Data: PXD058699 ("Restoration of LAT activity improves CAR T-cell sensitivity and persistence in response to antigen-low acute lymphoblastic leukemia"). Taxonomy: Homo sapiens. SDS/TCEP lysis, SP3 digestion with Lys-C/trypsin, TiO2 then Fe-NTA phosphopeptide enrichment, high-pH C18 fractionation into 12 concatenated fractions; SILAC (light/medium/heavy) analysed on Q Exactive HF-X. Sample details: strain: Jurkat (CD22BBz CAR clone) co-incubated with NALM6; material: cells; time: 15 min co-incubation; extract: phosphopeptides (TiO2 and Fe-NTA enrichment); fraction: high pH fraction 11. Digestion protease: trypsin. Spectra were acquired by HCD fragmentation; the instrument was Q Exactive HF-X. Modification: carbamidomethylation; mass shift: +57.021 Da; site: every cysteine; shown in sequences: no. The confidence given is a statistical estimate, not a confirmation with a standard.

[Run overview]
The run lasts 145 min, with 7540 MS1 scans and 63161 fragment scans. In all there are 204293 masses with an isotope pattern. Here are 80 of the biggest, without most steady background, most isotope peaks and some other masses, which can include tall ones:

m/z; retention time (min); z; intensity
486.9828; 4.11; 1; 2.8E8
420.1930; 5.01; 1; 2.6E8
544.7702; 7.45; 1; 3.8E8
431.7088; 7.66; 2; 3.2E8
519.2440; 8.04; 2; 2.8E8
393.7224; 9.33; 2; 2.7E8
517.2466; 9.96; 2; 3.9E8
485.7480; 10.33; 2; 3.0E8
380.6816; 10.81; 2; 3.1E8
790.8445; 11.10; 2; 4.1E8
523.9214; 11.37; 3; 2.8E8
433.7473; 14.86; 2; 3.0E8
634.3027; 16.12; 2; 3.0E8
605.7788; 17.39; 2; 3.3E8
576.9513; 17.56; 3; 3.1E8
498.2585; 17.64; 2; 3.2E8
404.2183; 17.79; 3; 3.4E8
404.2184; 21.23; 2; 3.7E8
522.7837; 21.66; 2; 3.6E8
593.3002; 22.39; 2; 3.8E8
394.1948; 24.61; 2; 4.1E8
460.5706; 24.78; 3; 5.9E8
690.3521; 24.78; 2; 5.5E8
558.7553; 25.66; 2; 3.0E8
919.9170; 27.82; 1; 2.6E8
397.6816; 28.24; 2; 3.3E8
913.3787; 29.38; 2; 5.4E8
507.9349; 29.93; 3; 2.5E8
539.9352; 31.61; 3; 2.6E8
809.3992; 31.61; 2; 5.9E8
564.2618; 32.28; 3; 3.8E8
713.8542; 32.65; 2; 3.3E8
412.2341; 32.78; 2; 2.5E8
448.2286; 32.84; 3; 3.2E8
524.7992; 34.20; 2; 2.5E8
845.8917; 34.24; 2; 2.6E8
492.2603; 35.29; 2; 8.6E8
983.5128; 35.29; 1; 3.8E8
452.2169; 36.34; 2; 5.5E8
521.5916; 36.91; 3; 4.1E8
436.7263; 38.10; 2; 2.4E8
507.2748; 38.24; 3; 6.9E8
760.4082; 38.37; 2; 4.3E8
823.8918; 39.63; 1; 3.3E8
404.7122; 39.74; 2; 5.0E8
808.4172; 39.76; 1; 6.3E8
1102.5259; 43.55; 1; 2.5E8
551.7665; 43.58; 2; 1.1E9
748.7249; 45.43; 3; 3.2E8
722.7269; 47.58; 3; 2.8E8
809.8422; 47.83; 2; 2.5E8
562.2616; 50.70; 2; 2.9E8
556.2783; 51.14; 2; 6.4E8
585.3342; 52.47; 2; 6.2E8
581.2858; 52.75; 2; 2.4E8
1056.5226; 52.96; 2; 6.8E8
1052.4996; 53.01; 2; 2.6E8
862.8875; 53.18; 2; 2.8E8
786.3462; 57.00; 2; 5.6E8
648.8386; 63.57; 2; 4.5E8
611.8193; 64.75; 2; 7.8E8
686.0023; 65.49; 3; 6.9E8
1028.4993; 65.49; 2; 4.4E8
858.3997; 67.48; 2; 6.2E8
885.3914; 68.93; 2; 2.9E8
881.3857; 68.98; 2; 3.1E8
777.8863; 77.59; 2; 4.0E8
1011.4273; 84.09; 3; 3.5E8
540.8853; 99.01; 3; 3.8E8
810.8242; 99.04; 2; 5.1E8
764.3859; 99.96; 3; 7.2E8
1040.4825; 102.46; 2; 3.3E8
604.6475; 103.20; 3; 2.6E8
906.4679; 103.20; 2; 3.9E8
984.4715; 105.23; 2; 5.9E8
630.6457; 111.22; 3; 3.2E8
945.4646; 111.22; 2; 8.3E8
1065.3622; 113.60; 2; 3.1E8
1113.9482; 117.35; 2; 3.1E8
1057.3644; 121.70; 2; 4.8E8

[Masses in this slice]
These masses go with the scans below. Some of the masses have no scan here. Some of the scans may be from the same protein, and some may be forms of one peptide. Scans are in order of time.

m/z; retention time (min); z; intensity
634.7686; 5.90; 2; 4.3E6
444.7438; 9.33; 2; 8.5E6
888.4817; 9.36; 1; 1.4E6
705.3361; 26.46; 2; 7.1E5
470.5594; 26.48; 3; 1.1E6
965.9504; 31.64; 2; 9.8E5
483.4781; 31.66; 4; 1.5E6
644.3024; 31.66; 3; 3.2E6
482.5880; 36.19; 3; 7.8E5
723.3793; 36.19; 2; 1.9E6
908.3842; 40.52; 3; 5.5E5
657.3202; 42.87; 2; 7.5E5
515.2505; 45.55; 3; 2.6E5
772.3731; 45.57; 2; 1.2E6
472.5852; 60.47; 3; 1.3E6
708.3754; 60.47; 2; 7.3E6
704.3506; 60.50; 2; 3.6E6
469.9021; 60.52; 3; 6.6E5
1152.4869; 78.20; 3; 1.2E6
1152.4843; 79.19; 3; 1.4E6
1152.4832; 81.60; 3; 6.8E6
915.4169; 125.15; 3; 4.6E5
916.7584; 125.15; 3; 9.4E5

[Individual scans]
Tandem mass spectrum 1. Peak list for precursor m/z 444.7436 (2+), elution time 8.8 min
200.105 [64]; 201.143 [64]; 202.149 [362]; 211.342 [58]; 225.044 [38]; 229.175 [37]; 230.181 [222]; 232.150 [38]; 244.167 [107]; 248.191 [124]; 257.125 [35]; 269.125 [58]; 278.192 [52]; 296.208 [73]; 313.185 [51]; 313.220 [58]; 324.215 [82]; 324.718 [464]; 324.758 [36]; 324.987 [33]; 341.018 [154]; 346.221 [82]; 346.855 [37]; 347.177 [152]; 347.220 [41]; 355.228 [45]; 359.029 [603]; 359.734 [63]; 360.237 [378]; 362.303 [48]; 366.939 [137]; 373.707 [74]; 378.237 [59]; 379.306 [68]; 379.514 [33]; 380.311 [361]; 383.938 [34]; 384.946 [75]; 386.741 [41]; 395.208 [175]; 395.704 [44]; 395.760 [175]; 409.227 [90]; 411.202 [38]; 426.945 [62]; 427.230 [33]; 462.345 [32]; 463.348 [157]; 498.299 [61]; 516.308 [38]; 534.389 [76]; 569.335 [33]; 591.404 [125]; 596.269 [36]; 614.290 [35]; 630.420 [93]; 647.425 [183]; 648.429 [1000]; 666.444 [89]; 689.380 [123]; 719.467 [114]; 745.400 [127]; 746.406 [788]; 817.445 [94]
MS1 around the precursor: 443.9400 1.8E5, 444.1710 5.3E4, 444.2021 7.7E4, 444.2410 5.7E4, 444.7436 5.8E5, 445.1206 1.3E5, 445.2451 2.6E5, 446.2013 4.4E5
Ion assignments:
b_3+: 200.11
internal PK[+4.0251]: 230.18
b_4+: 257.13
y_6-H3PO4++: 296.21
y_7-H3PO4++: 324.72
y_8-H3PO4++: 360.24
y_3-H2O+: 362.30
y_7++: 373.71
y_3+: 380.31
prec-H3PO4++: 395.76
y_8++: 409.23
b_6-H3PO4+: 411.20
y_4-H3PO4+: 463.35
y_5-H3PO4+: 534.39
y_6-H3PO4+: 591.40
y_7-H3PO4+: 648.43
y_6+: 689.38
y_8-H3PO4+: 719.47
y_7+: 746.41
y_8+: 817.45
Assignment: AAGGAT[+79.9663]PK[+4.0251]K[+4.0251] (confidence 0.99)
Protein: Histone H1.2 (H1-2, P16403)

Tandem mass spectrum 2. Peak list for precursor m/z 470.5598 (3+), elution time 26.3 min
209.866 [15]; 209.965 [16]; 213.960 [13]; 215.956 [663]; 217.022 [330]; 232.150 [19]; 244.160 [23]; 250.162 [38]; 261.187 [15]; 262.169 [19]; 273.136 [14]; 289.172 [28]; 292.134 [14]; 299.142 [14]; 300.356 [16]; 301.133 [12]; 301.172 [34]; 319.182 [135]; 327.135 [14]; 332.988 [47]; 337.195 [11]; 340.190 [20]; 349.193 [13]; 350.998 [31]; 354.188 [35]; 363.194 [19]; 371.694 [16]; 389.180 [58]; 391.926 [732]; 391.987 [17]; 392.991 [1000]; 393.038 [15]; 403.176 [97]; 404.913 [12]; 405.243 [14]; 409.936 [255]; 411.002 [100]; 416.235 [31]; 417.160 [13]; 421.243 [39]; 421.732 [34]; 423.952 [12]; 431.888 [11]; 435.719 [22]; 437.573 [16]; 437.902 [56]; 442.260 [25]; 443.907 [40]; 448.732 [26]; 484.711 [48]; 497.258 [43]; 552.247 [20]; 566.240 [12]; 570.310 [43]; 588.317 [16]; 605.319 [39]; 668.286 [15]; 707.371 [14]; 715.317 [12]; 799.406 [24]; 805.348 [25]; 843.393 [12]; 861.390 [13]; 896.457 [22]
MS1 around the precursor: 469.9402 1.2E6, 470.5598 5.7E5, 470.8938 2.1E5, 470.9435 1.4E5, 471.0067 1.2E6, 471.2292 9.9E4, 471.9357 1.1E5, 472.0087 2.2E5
Ion assignments:
b_2-H2O+: 232.15
b_2+: 250.16
y_2-H2O+: 261.19
y_2-NH3+: 262.17
b_3-H3PO4+: 319.18
b_7-H3PO4++: 354.19
y_5++: 371.69
b_7++: 403.18
b_4-H3PO4+: 416.24
b_3+: 417.16
b_8-H3PO4++: 435.72
prec-H3PO4+++: 437.90
y_3+: 442.26
y_7++: 448.73
b_8++: 484.71
y_8++: 497.26
b_9++: 566.24
b_6-H3PO4+: 570.31
y_4+: 605.32
b_6+: 668.29
b_7-H3PO4+: 707.37
y_6+: 799.41
b_7+: 805.35
y_7+: 896.46
Assignment: R[+6.0201]SS[+79.9663]PPGHYYQK[+4.0251] (confidence 0.90); R[+6.0201]S[+79.9663]SPPGHYYQK[+4.0251] (confidence 0.05)
Localization is not certain.
Protein: OCIA domain-containing protein 1 (OCIAD1, Q9NX40)

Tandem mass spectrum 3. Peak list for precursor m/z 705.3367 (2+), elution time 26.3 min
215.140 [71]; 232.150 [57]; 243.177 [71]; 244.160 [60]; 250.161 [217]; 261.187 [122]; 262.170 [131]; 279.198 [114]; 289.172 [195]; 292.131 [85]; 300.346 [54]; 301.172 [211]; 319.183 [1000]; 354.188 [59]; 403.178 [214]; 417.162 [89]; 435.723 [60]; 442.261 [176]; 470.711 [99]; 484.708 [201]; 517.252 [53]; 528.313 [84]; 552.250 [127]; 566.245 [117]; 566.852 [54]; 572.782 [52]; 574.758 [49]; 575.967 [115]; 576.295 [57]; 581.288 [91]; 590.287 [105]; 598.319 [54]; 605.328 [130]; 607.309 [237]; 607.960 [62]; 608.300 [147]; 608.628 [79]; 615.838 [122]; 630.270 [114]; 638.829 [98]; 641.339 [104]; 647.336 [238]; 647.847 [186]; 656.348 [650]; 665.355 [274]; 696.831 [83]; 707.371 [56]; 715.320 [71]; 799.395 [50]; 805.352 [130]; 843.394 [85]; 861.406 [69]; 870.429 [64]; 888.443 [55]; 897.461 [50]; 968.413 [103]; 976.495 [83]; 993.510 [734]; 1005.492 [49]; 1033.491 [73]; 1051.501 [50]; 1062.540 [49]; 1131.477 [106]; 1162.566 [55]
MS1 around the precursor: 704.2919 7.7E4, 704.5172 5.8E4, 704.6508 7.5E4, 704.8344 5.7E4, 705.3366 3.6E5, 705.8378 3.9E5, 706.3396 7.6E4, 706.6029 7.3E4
The same neutral mass as scan 2, in a different charge state and at about the same time. The peaks in common include scan 2's b_3+, b_7+, b_7++, b_8++, b_9++, y_3+, y_4+ and y_6+.
Ion assignments:
b_2-H2O+: 232.15
b_2+: 250.16
y_2-H2O+: 261.19
y_2-NH3+: 262.17
y_2+: 279.20
internal YQ: 292.13
b_3-H3PO4+: 319.18
b_7-H3PO4++: 354.19
b_7++: 403.18
b_3+: 417.16
b_8-H3PO4++: 435.72
y_3+: 442.26
b_8++: 484.71
b_9-H3PO4++: 517.25
b_9++: 566.25
b_10-H3PO4++: 581.29
y_4+: 605.33
b_10++: 630.27
prec-H3PO4++: 656.35
prec-NH3++: 696.83
b_7-H3PO4+: 707.37
internal PPGHYY: 715.32
y_6+: 799.40
b_7+: 805.35
b_8-H3PO4+: 870.43
b_8+: 968.41
y_8-NH3+: 976.50
y_8+: 993.51
b_9-H3PO4+: 1033.49
y_9-H3PO4+: 1062.54
b_9+: 1131.48
Assignment: R[+6.0201]SS[+79.9663]PPGHYYQK[+4.0251] (confidence 0.95); R[+6.0201]S[+79.9663]SPPGHYYQK[+4.0251] (confidence 0.05)
Localization is not certain.
Protein: OCIA domain-containing protein 1 (OCIAD1, Q9NX40)

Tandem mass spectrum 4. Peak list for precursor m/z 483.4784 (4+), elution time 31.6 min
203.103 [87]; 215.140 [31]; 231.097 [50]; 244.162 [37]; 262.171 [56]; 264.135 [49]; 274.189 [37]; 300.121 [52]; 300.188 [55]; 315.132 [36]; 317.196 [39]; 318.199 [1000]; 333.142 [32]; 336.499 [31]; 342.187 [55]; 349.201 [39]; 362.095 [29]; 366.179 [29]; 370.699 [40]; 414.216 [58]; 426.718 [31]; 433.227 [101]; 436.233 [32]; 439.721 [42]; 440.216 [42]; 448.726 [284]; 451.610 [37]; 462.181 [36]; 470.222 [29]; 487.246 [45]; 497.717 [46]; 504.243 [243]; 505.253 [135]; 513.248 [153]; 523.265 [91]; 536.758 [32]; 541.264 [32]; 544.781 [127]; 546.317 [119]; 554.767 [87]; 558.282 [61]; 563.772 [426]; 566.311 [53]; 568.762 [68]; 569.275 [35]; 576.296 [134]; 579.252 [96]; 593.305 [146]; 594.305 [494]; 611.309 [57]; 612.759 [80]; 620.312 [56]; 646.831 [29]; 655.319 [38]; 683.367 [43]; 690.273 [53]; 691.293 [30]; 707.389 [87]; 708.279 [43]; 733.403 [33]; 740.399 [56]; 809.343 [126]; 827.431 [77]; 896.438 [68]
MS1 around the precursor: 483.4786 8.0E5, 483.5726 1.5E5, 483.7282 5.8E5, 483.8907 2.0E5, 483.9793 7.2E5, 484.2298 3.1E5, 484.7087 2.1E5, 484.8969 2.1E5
Ion assignments:
internal TE-CO: 203.10
internal LT: 215.14
internal TE: 231.10
b_2-H2O+: 244.16
b_2+: 262.17
y_2-H2O+: 300.19
y_2+: 318.20
internal SSSA: 333.14
y_5++: 342.19
b_3+: 349.20
internal HLD: 366.18
y_6++: 370.70
y_7++: 414.22
y_3+: 433.23
b_4+: 436.23
y_8-H3PO4++: 448.73
y_12+++: 470.22
y_8++: 497.72
b_5-H2O+: 505.25
y_9-H3PO4++: 513.25
b_5+: 523.27
y_4+: 546.32
y_10-H3PO4++: 563.77
a_6+: 566.31
b_6-H2O+: 576.30
b_6+: 594.31
y_10++: 612.76
y_11-H3PO4++: 620.31
y_5+: 683.37
b_7+: 707.39
y_6+: 740.40
y_7+: 827.43
y_8-H3PO4+: 896.44
Assignment: K[+4.0251]ESSSALTES[+79.9663]SGHLDHR[+6.0201] (confidence 0.98)
Protein: Microtubule-actin cross-linking factor 1, isoforms 6/7 (MACF1, O94854)

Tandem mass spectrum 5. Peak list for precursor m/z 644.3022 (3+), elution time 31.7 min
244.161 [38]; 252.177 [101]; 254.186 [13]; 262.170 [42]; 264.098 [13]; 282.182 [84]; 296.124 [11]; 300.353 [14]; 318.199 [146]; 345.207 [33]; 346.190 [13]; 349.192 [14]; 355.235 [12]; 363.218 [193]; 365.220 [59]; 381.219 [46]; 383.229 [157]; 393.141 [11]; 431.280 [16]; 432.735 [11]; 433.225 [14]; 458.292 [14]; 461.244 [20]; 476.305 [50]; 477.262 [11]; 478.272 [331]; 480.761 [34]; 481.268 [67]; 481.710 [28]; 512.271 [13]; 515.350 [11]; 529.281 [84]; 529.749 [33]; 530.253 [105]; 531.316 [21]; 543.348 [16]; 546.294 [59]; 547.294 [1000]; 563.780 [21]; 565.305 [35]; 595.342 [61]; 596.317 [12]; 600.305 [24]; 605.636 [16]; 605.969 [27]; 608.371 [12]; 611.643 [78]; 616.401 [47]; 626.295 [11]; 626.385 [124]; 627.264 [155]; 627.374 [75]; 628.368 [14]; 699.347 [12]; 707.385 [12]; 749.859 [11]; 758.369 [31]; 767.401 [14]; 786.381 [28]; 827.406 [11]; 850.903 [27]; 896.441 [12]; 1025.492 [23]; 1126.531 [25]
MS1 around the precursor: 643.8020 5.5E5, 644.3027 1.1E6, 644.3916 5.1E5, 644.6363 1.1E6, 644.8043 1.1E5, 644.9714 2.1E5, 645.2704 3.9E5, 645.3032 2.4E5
The same neutral mass as scan 4, in a different charge state and at about the same time. A modification may sit on another residue here, which would move the fragments between the two sites. The peaks in common include scan 4's b_2+, b_7+, y_2+ and y_3+.
Ion assignments:
b_2-H2O+: 244.16
b_2+: 262.17
y_2+: 318.20
y_3+: 433.23
y_4-NH3+: 529.28
y_10-H3PO4++: 563.78
prec-H3PO4+++: 611.64
y_13-H3PO4++: 699.35
b_7+: 707.39
b_15-H3PO4++: 758.37
y_15-H3PO4++: 786.38
y_16-H3PO4++: 850.90
y_8-H3PO4+: 896.44
y_9-H3PO4+: 1025.49
y_10-H3PO4+: 1126.53
Assignment: K[+4.0251]ESSSALTESS[+79.9663]GHLDHR[+6.0201] (confidence 0.55); K[+4.0251]ESSSALTES[+79.9663]SGHLDHR[+6.0201] (confidence 0.35); K[+4.0251]ESSSALT[+79.9663]ESSGHLDHR[+6.0201] (confidence 0.05)
Localization is not certain.
Protein: Microtubule-actin cross-linking factor 1, isoforms 6/7 (MACF1, O94854)

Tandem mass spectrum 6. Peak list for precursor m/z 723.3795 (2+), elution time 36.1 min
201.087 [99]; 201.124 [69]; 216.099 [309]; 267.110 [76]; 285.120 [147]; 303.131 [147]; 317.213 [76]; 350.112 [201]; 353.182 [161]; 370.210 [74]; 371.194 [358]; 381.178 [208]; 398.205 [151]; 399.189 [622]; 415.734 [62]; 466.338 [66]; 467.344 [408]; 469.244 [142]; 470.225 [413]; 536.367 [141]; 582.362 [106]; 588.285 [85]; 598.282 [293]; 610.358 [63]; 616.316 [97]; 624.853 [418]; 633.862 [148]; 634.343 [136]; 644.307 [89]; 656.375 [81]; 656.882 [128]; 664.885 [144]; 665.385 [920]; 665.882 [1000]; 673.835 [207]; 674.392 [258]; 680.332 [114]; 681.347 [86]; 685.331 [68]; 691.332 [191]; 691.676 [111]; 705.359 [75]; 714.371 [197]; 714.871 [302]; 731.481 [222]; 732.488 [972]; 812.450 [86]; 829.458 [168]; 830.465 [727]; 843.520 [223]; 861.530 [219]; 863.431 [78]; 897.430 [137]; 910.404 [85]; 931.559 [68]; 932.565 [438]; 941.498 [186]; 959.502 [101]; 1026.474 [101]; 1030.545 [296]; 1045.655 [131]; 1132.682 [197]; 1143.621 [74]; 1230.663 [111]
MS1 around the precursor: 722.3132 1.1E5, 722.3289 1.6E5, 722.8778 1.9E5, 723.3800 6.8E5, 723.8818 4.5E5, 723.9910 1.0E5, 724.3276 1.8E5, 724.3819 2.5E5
Ion assignments:
internal AE: 201.09
internal SL: 201.12
b_2+: 216.10
b_3-H2O+: 285.12
b_3+: 303.13
internal PSK[+4.0251]: 317.21
b_4-H2O+: 398.21
b_4-NH3+: 399.19
y_7++: 415.73
y_4+: 467.34
b_5-H2O+: 469.24
b_5-NH3+: 470.23
y_5-H3PO4+: 536.37
b_6-H2O+: 598.28
y_12-H3PO4++: 610.36
y_5+: 634.34
prec-H3PO4++: 674.39
internal PVS[+79.9663]PSK[+4.0251]: 680.33
prec-H2O++: 714.37
prec-NH3++: 714.87
y_7-H3PO4+: 732.49
y_7-H2O+: 812.45
y_7+: 830.47
y_8-H3PO4+: 861.53
y_9-H3PO4+: 932.57
y_8-H2O+: 941.50
y_8+: 959.50
y_9+: 1030.55
y_10-H3PO4+: 1045.66
y_11-H3PO4+: 1132.68
y_10+: 1143.62
y_11+: 1230.66
Assignment: QSSLAEPVS[+79.9663]PSK[+4.0251]K[+4.0251] (confidence 0.99)
Protein: A-kinase anchor protein 10, mitochondrial (AKAP10, O43572)

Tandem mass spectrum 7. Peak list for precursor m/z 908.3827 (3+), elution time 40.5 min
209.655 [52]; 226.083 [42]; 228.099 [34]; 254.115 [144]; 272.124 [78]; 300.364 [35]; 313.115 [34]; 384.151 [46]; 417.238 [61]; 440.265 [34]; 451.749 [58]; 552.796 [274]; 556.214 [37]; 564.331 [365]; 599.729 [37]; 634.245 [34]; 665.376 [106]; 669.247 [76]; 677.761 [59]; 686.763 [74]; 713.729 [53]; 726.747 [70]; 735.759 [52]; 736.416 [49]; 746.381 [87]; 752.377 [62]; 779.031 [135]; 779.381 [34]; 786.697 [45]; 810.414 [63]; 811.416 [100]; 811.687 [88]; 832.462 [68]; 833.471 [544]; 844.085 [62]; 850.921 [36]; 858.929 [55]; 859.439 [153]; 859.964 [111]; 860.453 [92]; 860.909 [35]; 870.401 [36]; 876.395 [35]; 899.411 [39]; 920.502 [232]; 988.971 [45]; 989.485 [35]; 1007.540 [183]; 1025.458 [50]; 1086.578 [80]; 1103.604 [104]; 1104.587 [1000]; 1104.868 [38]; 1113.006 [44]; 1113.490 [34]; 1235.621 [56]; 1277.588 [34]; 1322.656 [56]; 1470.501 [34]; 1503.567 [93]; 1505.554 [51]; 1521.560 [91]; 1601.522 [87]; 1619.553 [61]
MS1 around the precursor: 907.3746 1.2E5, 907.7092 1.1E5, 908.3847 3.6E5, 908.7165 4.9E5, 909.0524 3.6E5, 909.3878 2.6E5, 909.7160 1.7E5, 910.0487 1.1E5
Ion assignments:
internal PSS-H2O: 254.12
internal PSS: 272.12
y_9++: 417.24
y_10-H2O++: 451.75
y_12++: 552.80
y_6+: 564.33
y_7+: 665.38
b_14-H2O++: 735.76
y_8+: 736.42
y_9+: 833.47
y_10+: 920.50
y_11+: 1007.54
y_12-H2O+: 1086.58
y_12+: 1104.59
y_13+: 1235.62
y_14+: 1322.66
b_14-H2O+: 1470.50
b_15+: 1619.55
Assignment: SSSS[+79.9663]ASQSNHSCTSMPSSPATPASGTK[+4.0251] (confidence 0.20); S[+79.9663]SSSASQSNHSCTSMPSSPATPASGTK[+4.0251] (confidence 0.15); SSSSAS[+79.9663]QSNHSCTSMPSSPATPASGTK[+4.0251] (confidence 0.15); SSS[+79.9663]SASQSNHSCTSMPSSPATPASGTK[+4.0251] (confidence 0.10)
Localization is not certain.
Protein: Microtubule-actin cross-linking factor 1, isoforms 6/7 (MACF1, O94854), if the peptide is right

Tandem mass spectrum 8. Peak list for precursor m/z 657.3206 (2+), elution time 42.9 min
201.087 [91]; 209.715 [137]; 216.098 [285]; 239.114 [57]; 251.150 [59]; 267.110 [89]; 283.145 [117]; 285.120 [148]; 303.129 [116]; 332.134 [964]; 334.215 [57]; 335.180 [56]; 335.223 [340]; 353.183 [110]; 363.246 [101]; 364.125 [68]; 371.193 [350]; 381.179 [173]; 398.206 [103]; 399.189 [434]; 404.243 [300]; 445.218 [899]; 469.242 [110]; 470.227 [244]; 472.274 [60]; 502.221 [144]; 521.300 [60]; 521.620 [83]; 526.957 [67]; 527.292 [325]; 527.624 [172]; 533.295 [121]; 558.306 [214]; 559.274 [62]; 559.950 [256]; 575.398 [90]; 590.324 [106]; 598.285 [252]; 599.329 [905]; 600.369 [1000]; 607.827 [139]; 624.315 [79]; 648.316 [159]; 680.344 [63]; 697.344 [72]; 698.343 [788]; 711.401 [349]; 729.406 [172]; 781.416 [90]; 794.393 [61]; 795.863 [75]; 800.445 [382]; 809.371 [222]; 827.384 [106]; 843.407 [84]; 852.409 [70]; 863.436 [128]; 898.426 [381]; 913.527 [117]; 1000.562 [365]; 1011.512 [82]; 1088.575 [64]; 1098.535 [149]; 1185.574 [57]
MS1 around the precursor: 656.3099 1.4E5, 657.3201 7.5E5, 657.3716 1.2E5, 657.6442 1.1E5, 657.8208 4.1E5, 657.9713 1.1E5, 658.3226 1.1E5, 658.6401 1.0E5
Compared with scan 6, this peptide measures about 132.12 Da lighter. Shared peaks include that scan's b_2+ and b_3+. Shifted by that mass: that scan's y_4+ to 335.22 (y_3+ here), y_5+ to 502.22 (y_4+ here), y_7+ to 698.34 (y_6+ here), y_8+ to 827.38 (y_7+ here), y_9+ to 898.43 (y_8+ here).
Ion assignments:
internal AE: 201.09
b_2+: 216.10
b_3-H2O+: 285.12
b_3+: 303.13
y_3+: 335.22
internal PVS[+79.9663]: 364.13
b_4-H2O+: 398.21
b_4-NH3+: 399.19
y_4-H3PO4+: 404.24
b_5-H2O+: 469.24
b_5-NH3+: 470.23
y_4+: 502.22
b_6-H2O+: 598.29
y_6-H3PO4+: 600.37
prec-H2O++: 648.32
y_6-H2O+: 680.34
y_6+: 698.34
y_7-H3PO4+: 729.41
b_8-H2O+: 794.39
y_8-H3PO4+: 800.45
y_7-H2O+: 809.37
y_7+: 827.38
y_8+: 898.43
y_9-H3PO4+: 913.53
y_10-H3PO4+: 1000.56
y_9+: 1011.51
y_10+: 1098.54
y_11+: 1185.57
Assignment: QSSLAEPVS[+79.9663]PSK[+4.0251] (confidence 0.98)
Protein: A-kinase anchor protein 10, mitochondrial (AKAP10, O43572)

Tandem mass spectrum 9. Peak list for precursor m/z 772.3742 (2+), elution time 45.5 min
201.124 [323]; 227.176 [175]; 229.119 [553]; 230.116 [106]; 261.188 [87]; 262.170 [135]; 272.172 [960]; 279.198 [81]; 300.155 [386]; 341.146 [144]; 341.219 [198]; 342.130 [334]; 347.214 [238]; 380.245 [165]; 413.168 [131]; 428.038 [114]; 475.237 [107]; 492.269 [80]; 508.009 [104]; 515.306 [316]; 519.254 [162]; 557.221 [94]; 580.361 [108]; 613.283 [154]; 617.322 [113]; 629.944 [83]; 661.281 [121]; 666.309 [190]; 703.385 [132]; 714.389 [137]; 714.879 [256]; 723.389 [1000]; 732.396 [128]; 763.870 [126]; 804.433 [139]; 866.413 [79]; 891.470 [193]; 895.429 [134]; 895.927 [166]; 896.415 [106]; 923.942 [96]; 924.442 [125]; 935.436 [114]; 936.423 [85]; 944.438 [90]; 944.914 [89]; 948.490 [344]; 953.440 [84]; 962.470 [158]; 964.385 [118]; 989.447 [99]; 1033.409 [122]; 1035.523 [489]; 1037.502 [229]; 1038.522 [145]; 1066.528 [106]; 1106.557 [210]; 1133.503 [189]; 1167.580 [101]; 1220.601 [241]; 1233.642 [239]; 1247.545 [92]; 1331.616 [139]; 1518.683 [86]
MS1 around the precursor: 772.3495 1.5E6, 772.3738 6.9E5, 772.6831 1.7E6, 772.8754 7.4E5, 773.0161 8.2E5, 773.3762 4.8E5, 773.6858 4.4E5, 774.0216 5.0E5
Ion assignments:
y_2-H2O+: 261.19
y_2-NH3+: 262.17
y_2+: 279.20
y_3+: 380.25
b_4-H3PO4+: 475.24
y_5+: 580.36
prec-H3PO4++: 723.39
prec-NH3++: 763.87
b_7-H3PO4+: 866.41
b_8-H3PO4+: 953.44
b_7+: 964.39
b_8-H2O+: 1033.41
b_9-H3PO4+: 1066.53
b_10-H3PO4+: 1167.58
b_10-H2O+: 1247.55
Assignment: NR[+6.0201]ES[+79.9663]YEVSLTQK[+4.0251] (confidence 0.90)
Protein: OCIA domain-containing protein 1 (OCIAD1, Q9NX40)

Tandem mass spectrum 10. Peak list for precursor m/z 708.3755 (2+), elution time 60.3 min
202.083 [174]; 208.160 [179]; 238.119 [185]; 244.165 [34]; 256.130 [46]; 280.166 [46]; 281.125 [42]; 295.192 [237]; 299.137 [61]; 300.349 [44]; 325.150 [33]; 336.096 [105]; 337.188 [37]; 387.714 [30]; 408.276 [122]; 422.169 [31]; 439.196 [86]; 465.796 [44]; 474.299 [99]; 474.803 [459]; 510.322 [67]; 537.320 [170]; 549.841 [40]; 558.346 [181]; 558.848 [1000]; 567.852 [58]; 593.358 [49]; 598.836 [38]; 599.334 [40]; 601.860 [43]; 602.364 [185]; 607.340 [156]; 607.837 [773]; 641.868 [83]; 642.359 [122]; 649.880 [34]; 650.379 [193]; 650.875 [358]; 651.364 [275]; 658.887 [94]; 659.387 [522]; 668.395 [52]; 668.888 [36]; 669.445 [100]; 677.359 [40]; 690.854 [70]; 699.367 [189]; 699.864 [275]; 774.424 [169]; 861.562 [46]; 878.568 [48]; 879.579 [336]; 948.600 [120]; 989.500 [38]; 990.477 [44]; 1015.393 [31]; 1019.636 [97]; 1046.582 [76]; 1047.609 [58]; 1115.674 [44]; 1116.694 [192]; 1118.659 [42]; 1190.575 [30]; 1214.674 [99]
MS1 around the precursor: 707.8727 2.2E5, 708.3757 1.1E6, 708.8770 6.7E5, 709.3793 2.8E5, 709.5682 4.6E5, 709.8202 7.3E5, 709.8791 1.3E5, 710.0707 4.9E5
Ion assignments:
b_2+: 202.08
y_2+: 208.16
internal SPA-H2O: 238.12
internal SPA: 256.13
b_3-H2O+: 281.13
y_3+: 295.19
b_3+: 299.14
internal PAS[+79.9663]: 336.10
y_4+: 408.28
b_5-H3PO4+: 439.20
y_9-H3PO4++: 474.80
y_10-H3PO4++: 510.32
y_5+: 537.32
y_11-H3PO4++: 558.85
y_11-H2O++: 598.84
y_11-NH3++: 599.33
y_12-H3PO4++: 602.36
y_11++: 607.84
y_12-H2O++: 642.36
y_12++: 651.36
prec-H3PO4++: 659.39
y_6+: 669.45
prec-H2O++: 699.37
prec-NH3++: 699.86
y_8-H2O+: 861.56
y_8+: 879.58
y_9-H3PO4+: 948.60
b_9-H2O+: 990.48
y_10-H3PO4+: 1019.64
y_9+: 1046.58
y_11-H3PO4+: 1116.69
b_11-H2O+: 1190.58
y_11+: 1214.67
Assignment: NSPAS[+79.9663]PLK[+4.0251]ELSGK[+4.0251] (confidence 0.99)
Protein: A-kinase anchor protein 10, mitochondrial (AKAP10, O43572)

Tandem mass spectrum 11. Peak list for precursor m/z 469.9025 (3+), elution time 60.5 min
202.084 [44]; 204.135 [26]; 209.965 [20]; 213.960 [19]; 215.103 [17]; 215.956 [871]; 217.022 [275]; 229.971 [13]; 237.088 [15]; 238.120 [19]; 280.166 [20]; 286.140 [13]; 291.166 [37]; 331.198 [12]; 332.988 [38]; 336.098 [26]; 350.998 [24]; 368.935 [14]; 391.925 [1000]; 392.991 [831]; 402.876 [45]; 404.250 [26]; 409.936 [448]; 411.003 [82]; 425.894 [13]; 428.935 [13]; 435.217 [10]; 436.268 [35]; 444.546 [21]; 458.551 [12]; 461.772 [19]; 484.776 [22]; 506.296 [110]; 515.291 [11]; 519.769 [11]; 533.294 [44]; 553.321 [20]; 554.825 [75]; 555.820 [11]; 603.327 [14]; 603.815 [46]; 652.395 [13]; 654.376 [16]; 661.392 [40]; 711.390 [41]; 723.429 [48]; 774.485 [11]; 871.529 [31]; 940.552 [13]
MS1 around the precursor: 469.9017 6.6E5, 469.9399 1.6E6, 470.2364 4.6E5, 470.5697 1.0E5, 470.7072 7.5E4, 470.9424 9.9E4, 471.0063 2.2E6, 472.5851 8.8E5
Relative to scan 10, this peptide measures about 8.05 Da lighter. Recurring here: that scan's b_2+. Shifted by that mass, divided by the ion's charge: that scan's y_6+ to 661.39, y_8+ to 871.53, y_11++ to 603.82.
Ion assignments:
b_2+: 202.08
y_2+: 204.14
y_3+: 291.17
y_6++: 331.20
y_11+++: 402.88
y_4+: 404.25
y_8++: 436.27
y_10-H3PO4++: 506.30
y_5-H2O+: 515.29
y_9++: 519.77
y_5+: 533.29
y_11-H3PO4++: 554.83
y_11++: 603.82
y_6+: 661.39
y_7+: 774.49
y_8+: 871.53
y_9-H3PO4+: 940.55
Assignment: NSPAS[+79.9663]PLKELSGK (confidence 0.90)
Protein: A-kinase anchor protein 10, mitochondrial (AKAP10, O43572)

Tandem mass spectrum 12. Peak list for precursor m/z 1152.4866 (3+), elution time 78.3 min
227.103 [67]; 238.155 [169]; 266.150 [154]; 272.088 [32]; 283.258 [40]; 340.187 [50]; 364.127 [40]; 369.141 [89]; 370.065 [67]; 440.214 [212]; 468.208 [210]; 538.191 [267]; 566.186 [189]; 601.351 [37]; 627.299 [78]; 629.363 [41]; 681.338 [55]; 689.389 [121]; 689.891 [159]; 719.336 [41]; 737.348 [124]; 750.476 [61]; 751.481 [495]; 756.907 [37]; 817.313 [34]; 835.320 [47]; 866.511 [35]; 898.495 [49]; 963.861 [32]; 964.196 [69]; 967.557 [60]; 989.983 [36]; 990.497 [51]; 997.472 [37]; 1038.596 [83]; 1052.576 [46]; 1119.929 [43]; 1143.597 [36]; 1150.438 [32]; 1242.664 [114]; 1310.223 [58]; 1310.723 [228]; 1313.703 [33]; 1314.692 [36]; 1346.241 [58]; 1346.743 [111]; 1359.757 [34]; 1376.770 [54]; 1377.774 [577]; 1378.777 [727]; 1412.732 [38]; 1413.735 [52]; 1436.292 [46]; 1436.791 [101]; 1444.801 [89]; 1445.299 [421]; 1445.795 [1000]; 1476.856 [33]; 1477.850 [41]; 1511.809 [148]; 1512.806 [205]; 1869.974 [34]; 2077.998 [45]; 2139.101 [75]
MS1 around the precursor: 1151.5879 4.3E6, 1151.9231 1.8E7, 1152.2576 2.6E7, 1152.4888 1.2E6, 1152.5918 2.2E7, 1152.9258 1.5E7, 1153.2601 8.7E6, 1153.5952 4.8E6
Ion assignments: -
Assignment: no reliable match

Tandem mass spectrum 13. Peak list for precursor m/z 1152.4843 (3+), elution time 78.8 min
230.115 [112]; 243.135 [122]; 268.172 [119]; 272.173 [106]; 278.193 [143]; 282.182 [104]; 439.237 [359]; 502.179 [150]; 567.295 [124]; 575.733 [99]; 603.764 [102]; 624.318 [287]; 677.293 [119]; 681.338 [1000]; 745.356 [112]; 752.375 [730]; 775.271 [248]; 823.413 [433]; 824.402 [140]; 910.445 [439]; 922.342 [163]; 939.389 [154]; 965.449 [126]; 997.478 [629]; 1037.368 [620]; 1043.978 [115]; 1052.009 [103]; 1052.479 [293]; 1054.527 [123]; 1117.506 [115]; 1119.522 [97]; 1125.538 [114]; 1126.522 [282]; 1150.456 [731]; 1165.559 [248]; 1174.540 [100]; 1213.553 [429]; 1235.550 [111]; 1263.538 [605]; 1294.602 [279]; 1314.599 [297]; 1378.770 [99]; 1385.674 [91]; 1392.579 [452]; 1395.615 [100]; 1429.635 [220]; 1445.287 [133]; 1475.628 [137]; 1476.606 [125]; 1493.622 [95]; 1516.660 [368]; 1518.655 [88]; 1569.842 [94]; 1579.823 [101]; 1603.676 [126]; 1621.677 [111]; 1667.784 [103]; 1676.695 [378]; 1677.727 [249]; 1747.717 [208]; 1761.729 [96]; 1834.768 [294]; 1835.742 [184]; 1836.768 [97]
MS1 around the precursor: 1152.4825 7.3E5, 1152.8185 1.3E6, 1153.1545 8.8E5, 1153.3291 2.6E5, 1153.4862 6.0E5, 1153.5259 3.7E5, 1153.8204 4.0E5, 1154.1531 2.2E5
Ion assignments:
internal TQ: 230.12
internal LE: 243.14
y_2+: 268.17
y_4+: 439.24
b_4+: 502.18
y_5+: 567.30
b_10++: 575.73
y_6+: 624.32
b_7-H3PO4+: 677.29
y_7+: 681.34
y_8+: 752.38
b_7+: 775.27
y_9+: 823.41
y_10+: 910.45
b_8+: 922.34
b_9-H3PO4+: 939.39
y_11+: 997.48
b_9+: 1037.37
b_10-H3PO4+: 1052.48
y_12+: 1126.52
b_10+: 1150.46
b_11-H3PO4+: 1165.56
y_13+: 1213.55
a_11+: 1235.55
b_11+: 1263.54
b_12-H3PO4+: 1294.60
y_14+: 1314.60
b_12+: 1392.58
y_15+: 1429.64
b_13-H2O+: 1475.63
b_13-NH3+: 1476.61
b_13+: 1493.62
y_16+: 1516.66
b_14-H2O+: 1603.68
b_14+: 1621.68
y_17+: 1676.70
y_18+: 1747.72
y_19+: 1834.77
Assignment: R[+6.0201]GS[+79.9663]DASDFDLLETQSACSDTSESSAAGGQGNSR[+6.0201] (confidence 0.80); R[+6.0201]GSDAS[+79.9663]DFDLLETQSACSDTSESSAAGGQGNSR[+6.0201] (confidence 0.20)
Localization is not certain.
Protein: Microtubule-actin cross-linking factor 1, isoforms 6/7 (MACF1, O94854)

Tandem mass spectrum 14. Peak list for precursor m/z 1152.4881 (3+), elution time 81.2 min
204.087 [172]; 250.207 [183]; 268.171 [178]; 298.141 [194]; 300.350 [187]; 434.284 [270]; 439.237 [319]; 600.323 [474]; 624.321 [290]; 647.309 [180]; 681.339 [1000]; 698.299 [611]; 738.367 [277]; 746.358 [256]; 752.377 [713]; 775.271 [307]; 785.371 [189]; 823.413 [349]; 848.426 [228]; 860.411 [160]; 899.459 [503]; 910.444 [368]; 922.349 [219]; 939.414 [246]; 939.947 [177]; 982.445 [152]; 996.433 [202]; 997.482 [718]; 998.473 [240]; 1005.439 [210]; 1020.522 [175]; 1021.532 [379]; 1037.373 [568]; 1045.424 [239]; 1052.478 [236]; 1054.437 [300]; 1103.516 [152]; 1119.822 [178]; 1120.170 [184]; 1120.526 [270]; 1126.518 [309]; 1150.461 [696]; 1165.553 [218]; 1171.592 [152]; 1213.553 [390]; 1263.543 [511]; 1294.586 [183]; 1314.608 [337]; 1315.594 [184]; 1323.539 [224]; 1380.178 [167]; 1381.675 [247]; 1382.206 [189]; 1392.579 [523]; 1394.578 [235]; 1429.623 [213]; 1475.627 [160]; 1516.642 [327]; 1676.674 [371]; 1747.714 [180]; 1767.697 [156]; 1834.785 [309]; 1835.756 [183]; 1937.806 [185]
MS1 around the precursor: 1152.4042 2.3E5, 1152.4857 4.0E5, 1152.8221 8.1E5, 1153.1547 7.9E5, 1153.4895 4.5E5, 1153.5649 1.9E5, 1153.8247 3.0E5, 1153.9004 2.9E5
Ion assignments:
y_2+: 268.17
y_4+: 439.24
y_6+: 624.32
y_7+: 681.34
y_8+: 752.38
b_7+: 775.27
y_9+: 823.41
y_10+: 910.44
b_8+: 922.35
y_11+: 997.48
b_9+: 1037.37
b_10-H3PO4+: 1052.48
prec-H3PO4+++: 1119.82
y_12+: 1126.52
b_10+: 1150.46
b_11-H3PO4+: 1165.55
y_13+: 1213.55
b_11+: 1263.54
b_12-H3PO4+: 1294.59
y_14+: 1314.61
b_12+: 1392.58
y_15+: 1429.62
b_13-H2O+: 1475.63
y_16+: 1516.64
y_17+: 1676.67
y_18+: 1747.71
y_19+: 1834.79
Assignment: R[+6.0201]GS[+79.9663]DASDFDLLETQSACSDTSESSAAGGQGNSR[+6.0201] (confidence 0.50); R[+6.0201]GSDAS[+79.9663]DFDLLETQSACSDTSESSAAGGQGNSR[+6.0201] (confidence 0.45)
Localization is not certain.
Protein: Microtubule-actin cross-linking factor 1, isoforms 6/7 (MACF1, O94854)

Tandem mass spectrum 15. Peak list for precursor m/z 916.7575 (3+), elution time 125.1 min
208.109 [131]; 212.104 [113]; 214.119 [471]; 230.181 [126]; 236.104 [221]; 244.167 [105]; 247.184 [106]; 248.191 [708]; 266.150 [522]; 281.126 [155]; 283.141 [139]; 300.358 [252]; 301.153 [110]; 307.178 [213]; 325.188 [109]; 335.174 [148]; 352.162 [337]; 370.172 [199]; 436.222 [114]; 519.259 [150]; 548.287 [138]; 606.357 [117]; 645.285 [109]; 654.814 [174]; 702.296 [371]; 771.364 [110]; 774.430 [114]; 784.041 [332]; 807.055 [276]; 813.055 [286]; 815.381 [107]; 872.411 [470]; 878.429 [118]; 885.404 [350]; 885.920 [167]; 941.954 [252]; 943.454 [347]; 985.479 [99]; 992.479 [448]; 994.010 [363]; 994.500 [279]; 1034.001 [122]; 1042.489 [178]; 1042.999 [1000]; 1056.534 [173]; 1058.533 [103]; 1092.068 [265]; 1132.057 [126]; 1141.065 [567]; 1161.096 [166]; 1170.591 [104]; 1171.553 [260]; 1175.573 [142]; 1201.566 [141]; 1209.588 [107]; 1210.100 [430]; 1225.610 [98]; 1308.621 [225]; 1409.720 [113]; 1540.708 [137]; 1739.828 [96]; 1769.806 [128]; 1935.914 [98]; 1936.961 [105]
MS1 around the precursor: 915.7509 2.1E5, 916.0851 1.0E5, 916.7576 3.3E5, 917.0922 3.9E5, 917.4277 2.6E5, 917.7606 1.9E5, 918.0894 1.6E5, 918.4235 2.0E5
Ion assignments:
b_3+: 214.12
y_2-H2O+: 230.18
y_2+: 248.19
b_4-H2O+: 283.14
b_4+: 301.15
b_5-H3PO4+: 370.17
y_5+: 645.29
y_12++: 654.81
y_6+: 702.30
y_8-H3PO4+: 774.43
y_7+: 815.38
y_8+: 872.41
y_16++: 885.40
y_17++: 941.95
y_9+: 943.45
y_18++: 992.48
y_19-H3PO4++: 994.01
y_19-H2O++: 1034.00
y_19++: 1043.00
y_10+: 1056.53
y_21-H3PO4++: 1092.07
y_21-H2O++: 1132.06
y_21++: 1141.07
y_11+: 1171.55
y_22-H3PO4++: 1175.57
y_12+: 1308.62
y_14+: 1540.71
y_16+: 1769.81
Assignment: AAASS[+79.9663]PVTTLTQTMHDLAGLGSET[+79.9663]PK[+4.0251] (confidence 0.75); AAASS[+79.9663]PVTTLTQTMHDLAGLGS[+79.9663]ETPK[+4.0251] (confidence 0.20)
Localization is not certain.
Protein: M-phase inducer phosphatase 2 (CDC25B, P30305)

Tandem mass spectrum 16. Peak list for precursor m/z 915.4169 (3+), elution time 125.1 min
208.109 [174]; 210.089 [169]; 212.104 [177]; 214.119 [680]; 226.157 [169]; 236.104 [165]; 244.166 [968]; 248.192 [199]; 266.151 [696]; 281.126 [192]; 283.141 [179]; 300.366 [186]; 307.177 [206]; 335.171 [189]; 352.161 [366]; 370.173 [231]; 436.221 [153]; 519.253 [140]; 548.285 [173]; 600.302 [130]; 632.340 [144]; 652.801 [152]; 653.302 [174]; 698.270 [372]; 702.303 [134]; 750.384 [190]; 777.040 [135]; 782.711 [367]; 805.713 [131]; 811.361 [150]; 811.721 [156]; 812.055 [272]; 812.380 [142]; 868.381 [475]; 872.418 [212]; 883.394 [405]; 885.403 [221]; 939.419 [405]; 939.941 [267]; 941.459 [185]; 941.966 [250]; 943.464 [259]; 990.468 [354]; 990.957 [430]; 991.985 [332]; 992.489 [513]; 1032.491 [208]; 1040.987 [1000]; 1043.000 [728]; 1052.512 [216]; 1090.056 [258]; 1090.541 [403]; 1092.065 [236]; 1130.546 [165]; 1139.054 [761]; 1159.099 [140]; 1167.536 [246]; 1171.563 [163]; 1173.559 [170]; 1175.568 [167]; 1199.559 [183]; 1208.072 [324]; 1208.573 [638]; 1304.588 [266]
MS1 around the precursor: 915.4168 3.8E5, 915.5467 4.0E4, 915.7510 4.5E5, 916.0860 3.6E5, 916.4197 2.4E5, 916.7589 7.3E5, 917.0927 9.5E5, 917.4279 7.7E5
Ion assignments:
b_3+: 214.12
y_2-H2O+: 226.16
y_2+: 244.17
b_4-H2O+: 283.14
b_5-H3PO4+: 370.17
y_6-H3PO4+: 600.30
y_12++: 652.80
y_12++ isotope: 653.30
y_6+: 698.27
y_7+: 811.36
y_8+: 868.38
y_16++: 883.39
y_9+: 939.42
y_17++: 939.94
y_18-H3PO4++: 941.46
y_18-H3PO4++ isotope: 941.97
y_18++: 990.47
y_19-H3PO4++: 991.99
y_19-H3PO4++ isotope: 992.49
y_19-NH3++: 1032.49
y_19++: 1040.99
y_10+: 1052.51
y_21-H3PO4++: 1090.06
y_21-NH3++: 1130.55
y_21++: 1139.05
y_11+: 1167.54
y_22-H3PO4++: 1173.56
b_12+: 1208.57
y_12+: 1304.59
Assignment: AAASS[+79.9663]PVTTLTQTMHDLAGLGSET[+79.9663]PK (confidence 0.70); AAASS[+79.9663]PVTTLTQTMHDLAGLGS[+79.9663]ETPK (confidence 0.25)
Localization is not certain.
Protein: M-phase inducer phosphatase 2 (CDC25B, P30305)

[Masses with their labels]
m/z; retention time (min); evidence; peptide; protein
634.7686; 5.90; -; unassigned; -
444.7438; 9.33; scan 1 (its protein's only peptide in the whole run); AAGGAT[+79.9663]PK[+4.0251]K[+4.0251]; H1-2 (rests on one peptide)
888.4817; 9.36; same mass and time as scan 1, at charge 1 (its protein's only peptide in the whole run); AAGGAT[+79.9663]PK[+4.0251]K[+4.0251]; H1-2 (rests on one peptide)
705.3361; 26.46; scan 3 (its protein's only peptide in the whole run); R[+6.0201]SS[+79.9663]PPGHYYQK[+4.0251] (site uncertain); OCIAD1 (rests on one peptide)
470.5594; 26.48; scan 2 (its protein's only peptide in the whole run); R[+6.0201]SS[+79.9663]PPGHYYQK[+4.0251] (site uncertain); OCIAD1 (rests on one peptide)
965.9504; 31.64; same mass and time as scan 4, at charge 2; K[+4.0251]ESSSALTES[+79.9663]SGHLDHR[+6.0201]; MACF1
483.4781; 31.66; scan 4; K[+4.0251]ESSSALTES[+79.9663]SGHLDHR[+6.0201]; MACF1
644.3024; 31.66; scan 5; K[+4.0251]ESSSALTESS[+79.9663]GHLDHR[+6.0201] (site uncertain); MACF1
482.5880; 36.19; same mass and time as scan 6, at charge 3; QSSLAEPVS[+79.9663]PSK[+4.0251]K[+4.0251]; AKAP10
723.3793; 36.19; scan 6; QSSLAEPVS[+79.9663]PSK[+4.0251]K[+4.0251]; AKAP10
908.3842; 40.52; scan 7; SSSS[+79.9663]ASQSNHSCTSMPSSPATPASGTK[+4.0251] (only a guess); MACF1, if the peptide is right
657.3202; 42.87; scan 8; QSSLAEPVS[+79.9663]PSK[+4.0251]; AKAP10
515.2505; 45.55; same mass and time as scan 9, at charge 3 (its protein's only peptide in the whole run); NR[+6.0201]ES[+79.9663]YEVSLTQK[+4.0251]; OCIAD1 (rests on one peptide)
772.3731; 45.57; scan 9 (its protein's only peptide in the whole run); NR[+6.0201]ES[+79.9663]YEVSLTQK[+4.0251]; OCIAD1 (rests on one peptide)
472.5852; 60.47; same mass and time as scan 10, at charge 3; NSPAS[+79.9663]PLK[+4.0251]ELSGK[+4.0251]; AKAP10
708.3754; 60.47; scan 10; NSPAS[+79.9663]PLK[+4.0251]ELSGK[+4.0251]; AKAP10
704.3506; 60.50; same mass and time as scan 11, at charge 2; NSPAS[+79.9663]PLKELSGK; AKAP10
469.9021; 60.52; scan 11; NSPAS[+79.9663]PLKELSGK; AKAP10
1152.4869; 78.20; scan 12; unassigned; -
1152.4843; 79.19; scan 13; R[+6.0201]GS[+79.9663]DASDFDLLETQSACSDTSESSAAGGQGNSR[+6.0201] (site uncertain); MACF1
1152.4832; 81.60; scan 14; R[+6.0201]GS[+79.9663]DASDFDLLETQSACSDTSESSAAGGQGNSR[+6.0201] (site uncertain); MACF1
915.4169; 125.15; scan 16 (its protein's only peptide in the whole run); AAASS[+79.9663]PVTTLTQTMHDLAGLGSET[+79.9663]PK (site uncertain); CDC25B (rests on one peptide)
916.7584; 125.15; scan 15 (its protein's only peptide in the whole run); AAASS[+79.9663]PVTTLTQTMHDLAGLGSET[+79.9663]PK[+4.0251] (site uncertain); CDC25B (rests on one peptide)

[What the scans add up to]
- Scans 2, 3 and 9: 2 peptides of OCIA domain-containing protein 1 (OCIAD1, Q9NX40). These scans cover residues 121-131 and 206-217 of its 245 residues.
- Scans 4, 5, 13 and 14: 2 peptides of Microtubule-actin cross-linking factor 1, isoforms 6/7 (MACF1, O94854). These scans cover residues 169-185 and 3455-3487 of its 3515 residues. Scan 7 may belong here too.
- Scans 6, 8, 10 and 11: 3 peptides of A-kinase anchor protein 10, mitochondrial (AKAP10, O43572). These scans cover residues 179-191 and 277-289 of its 662 residues.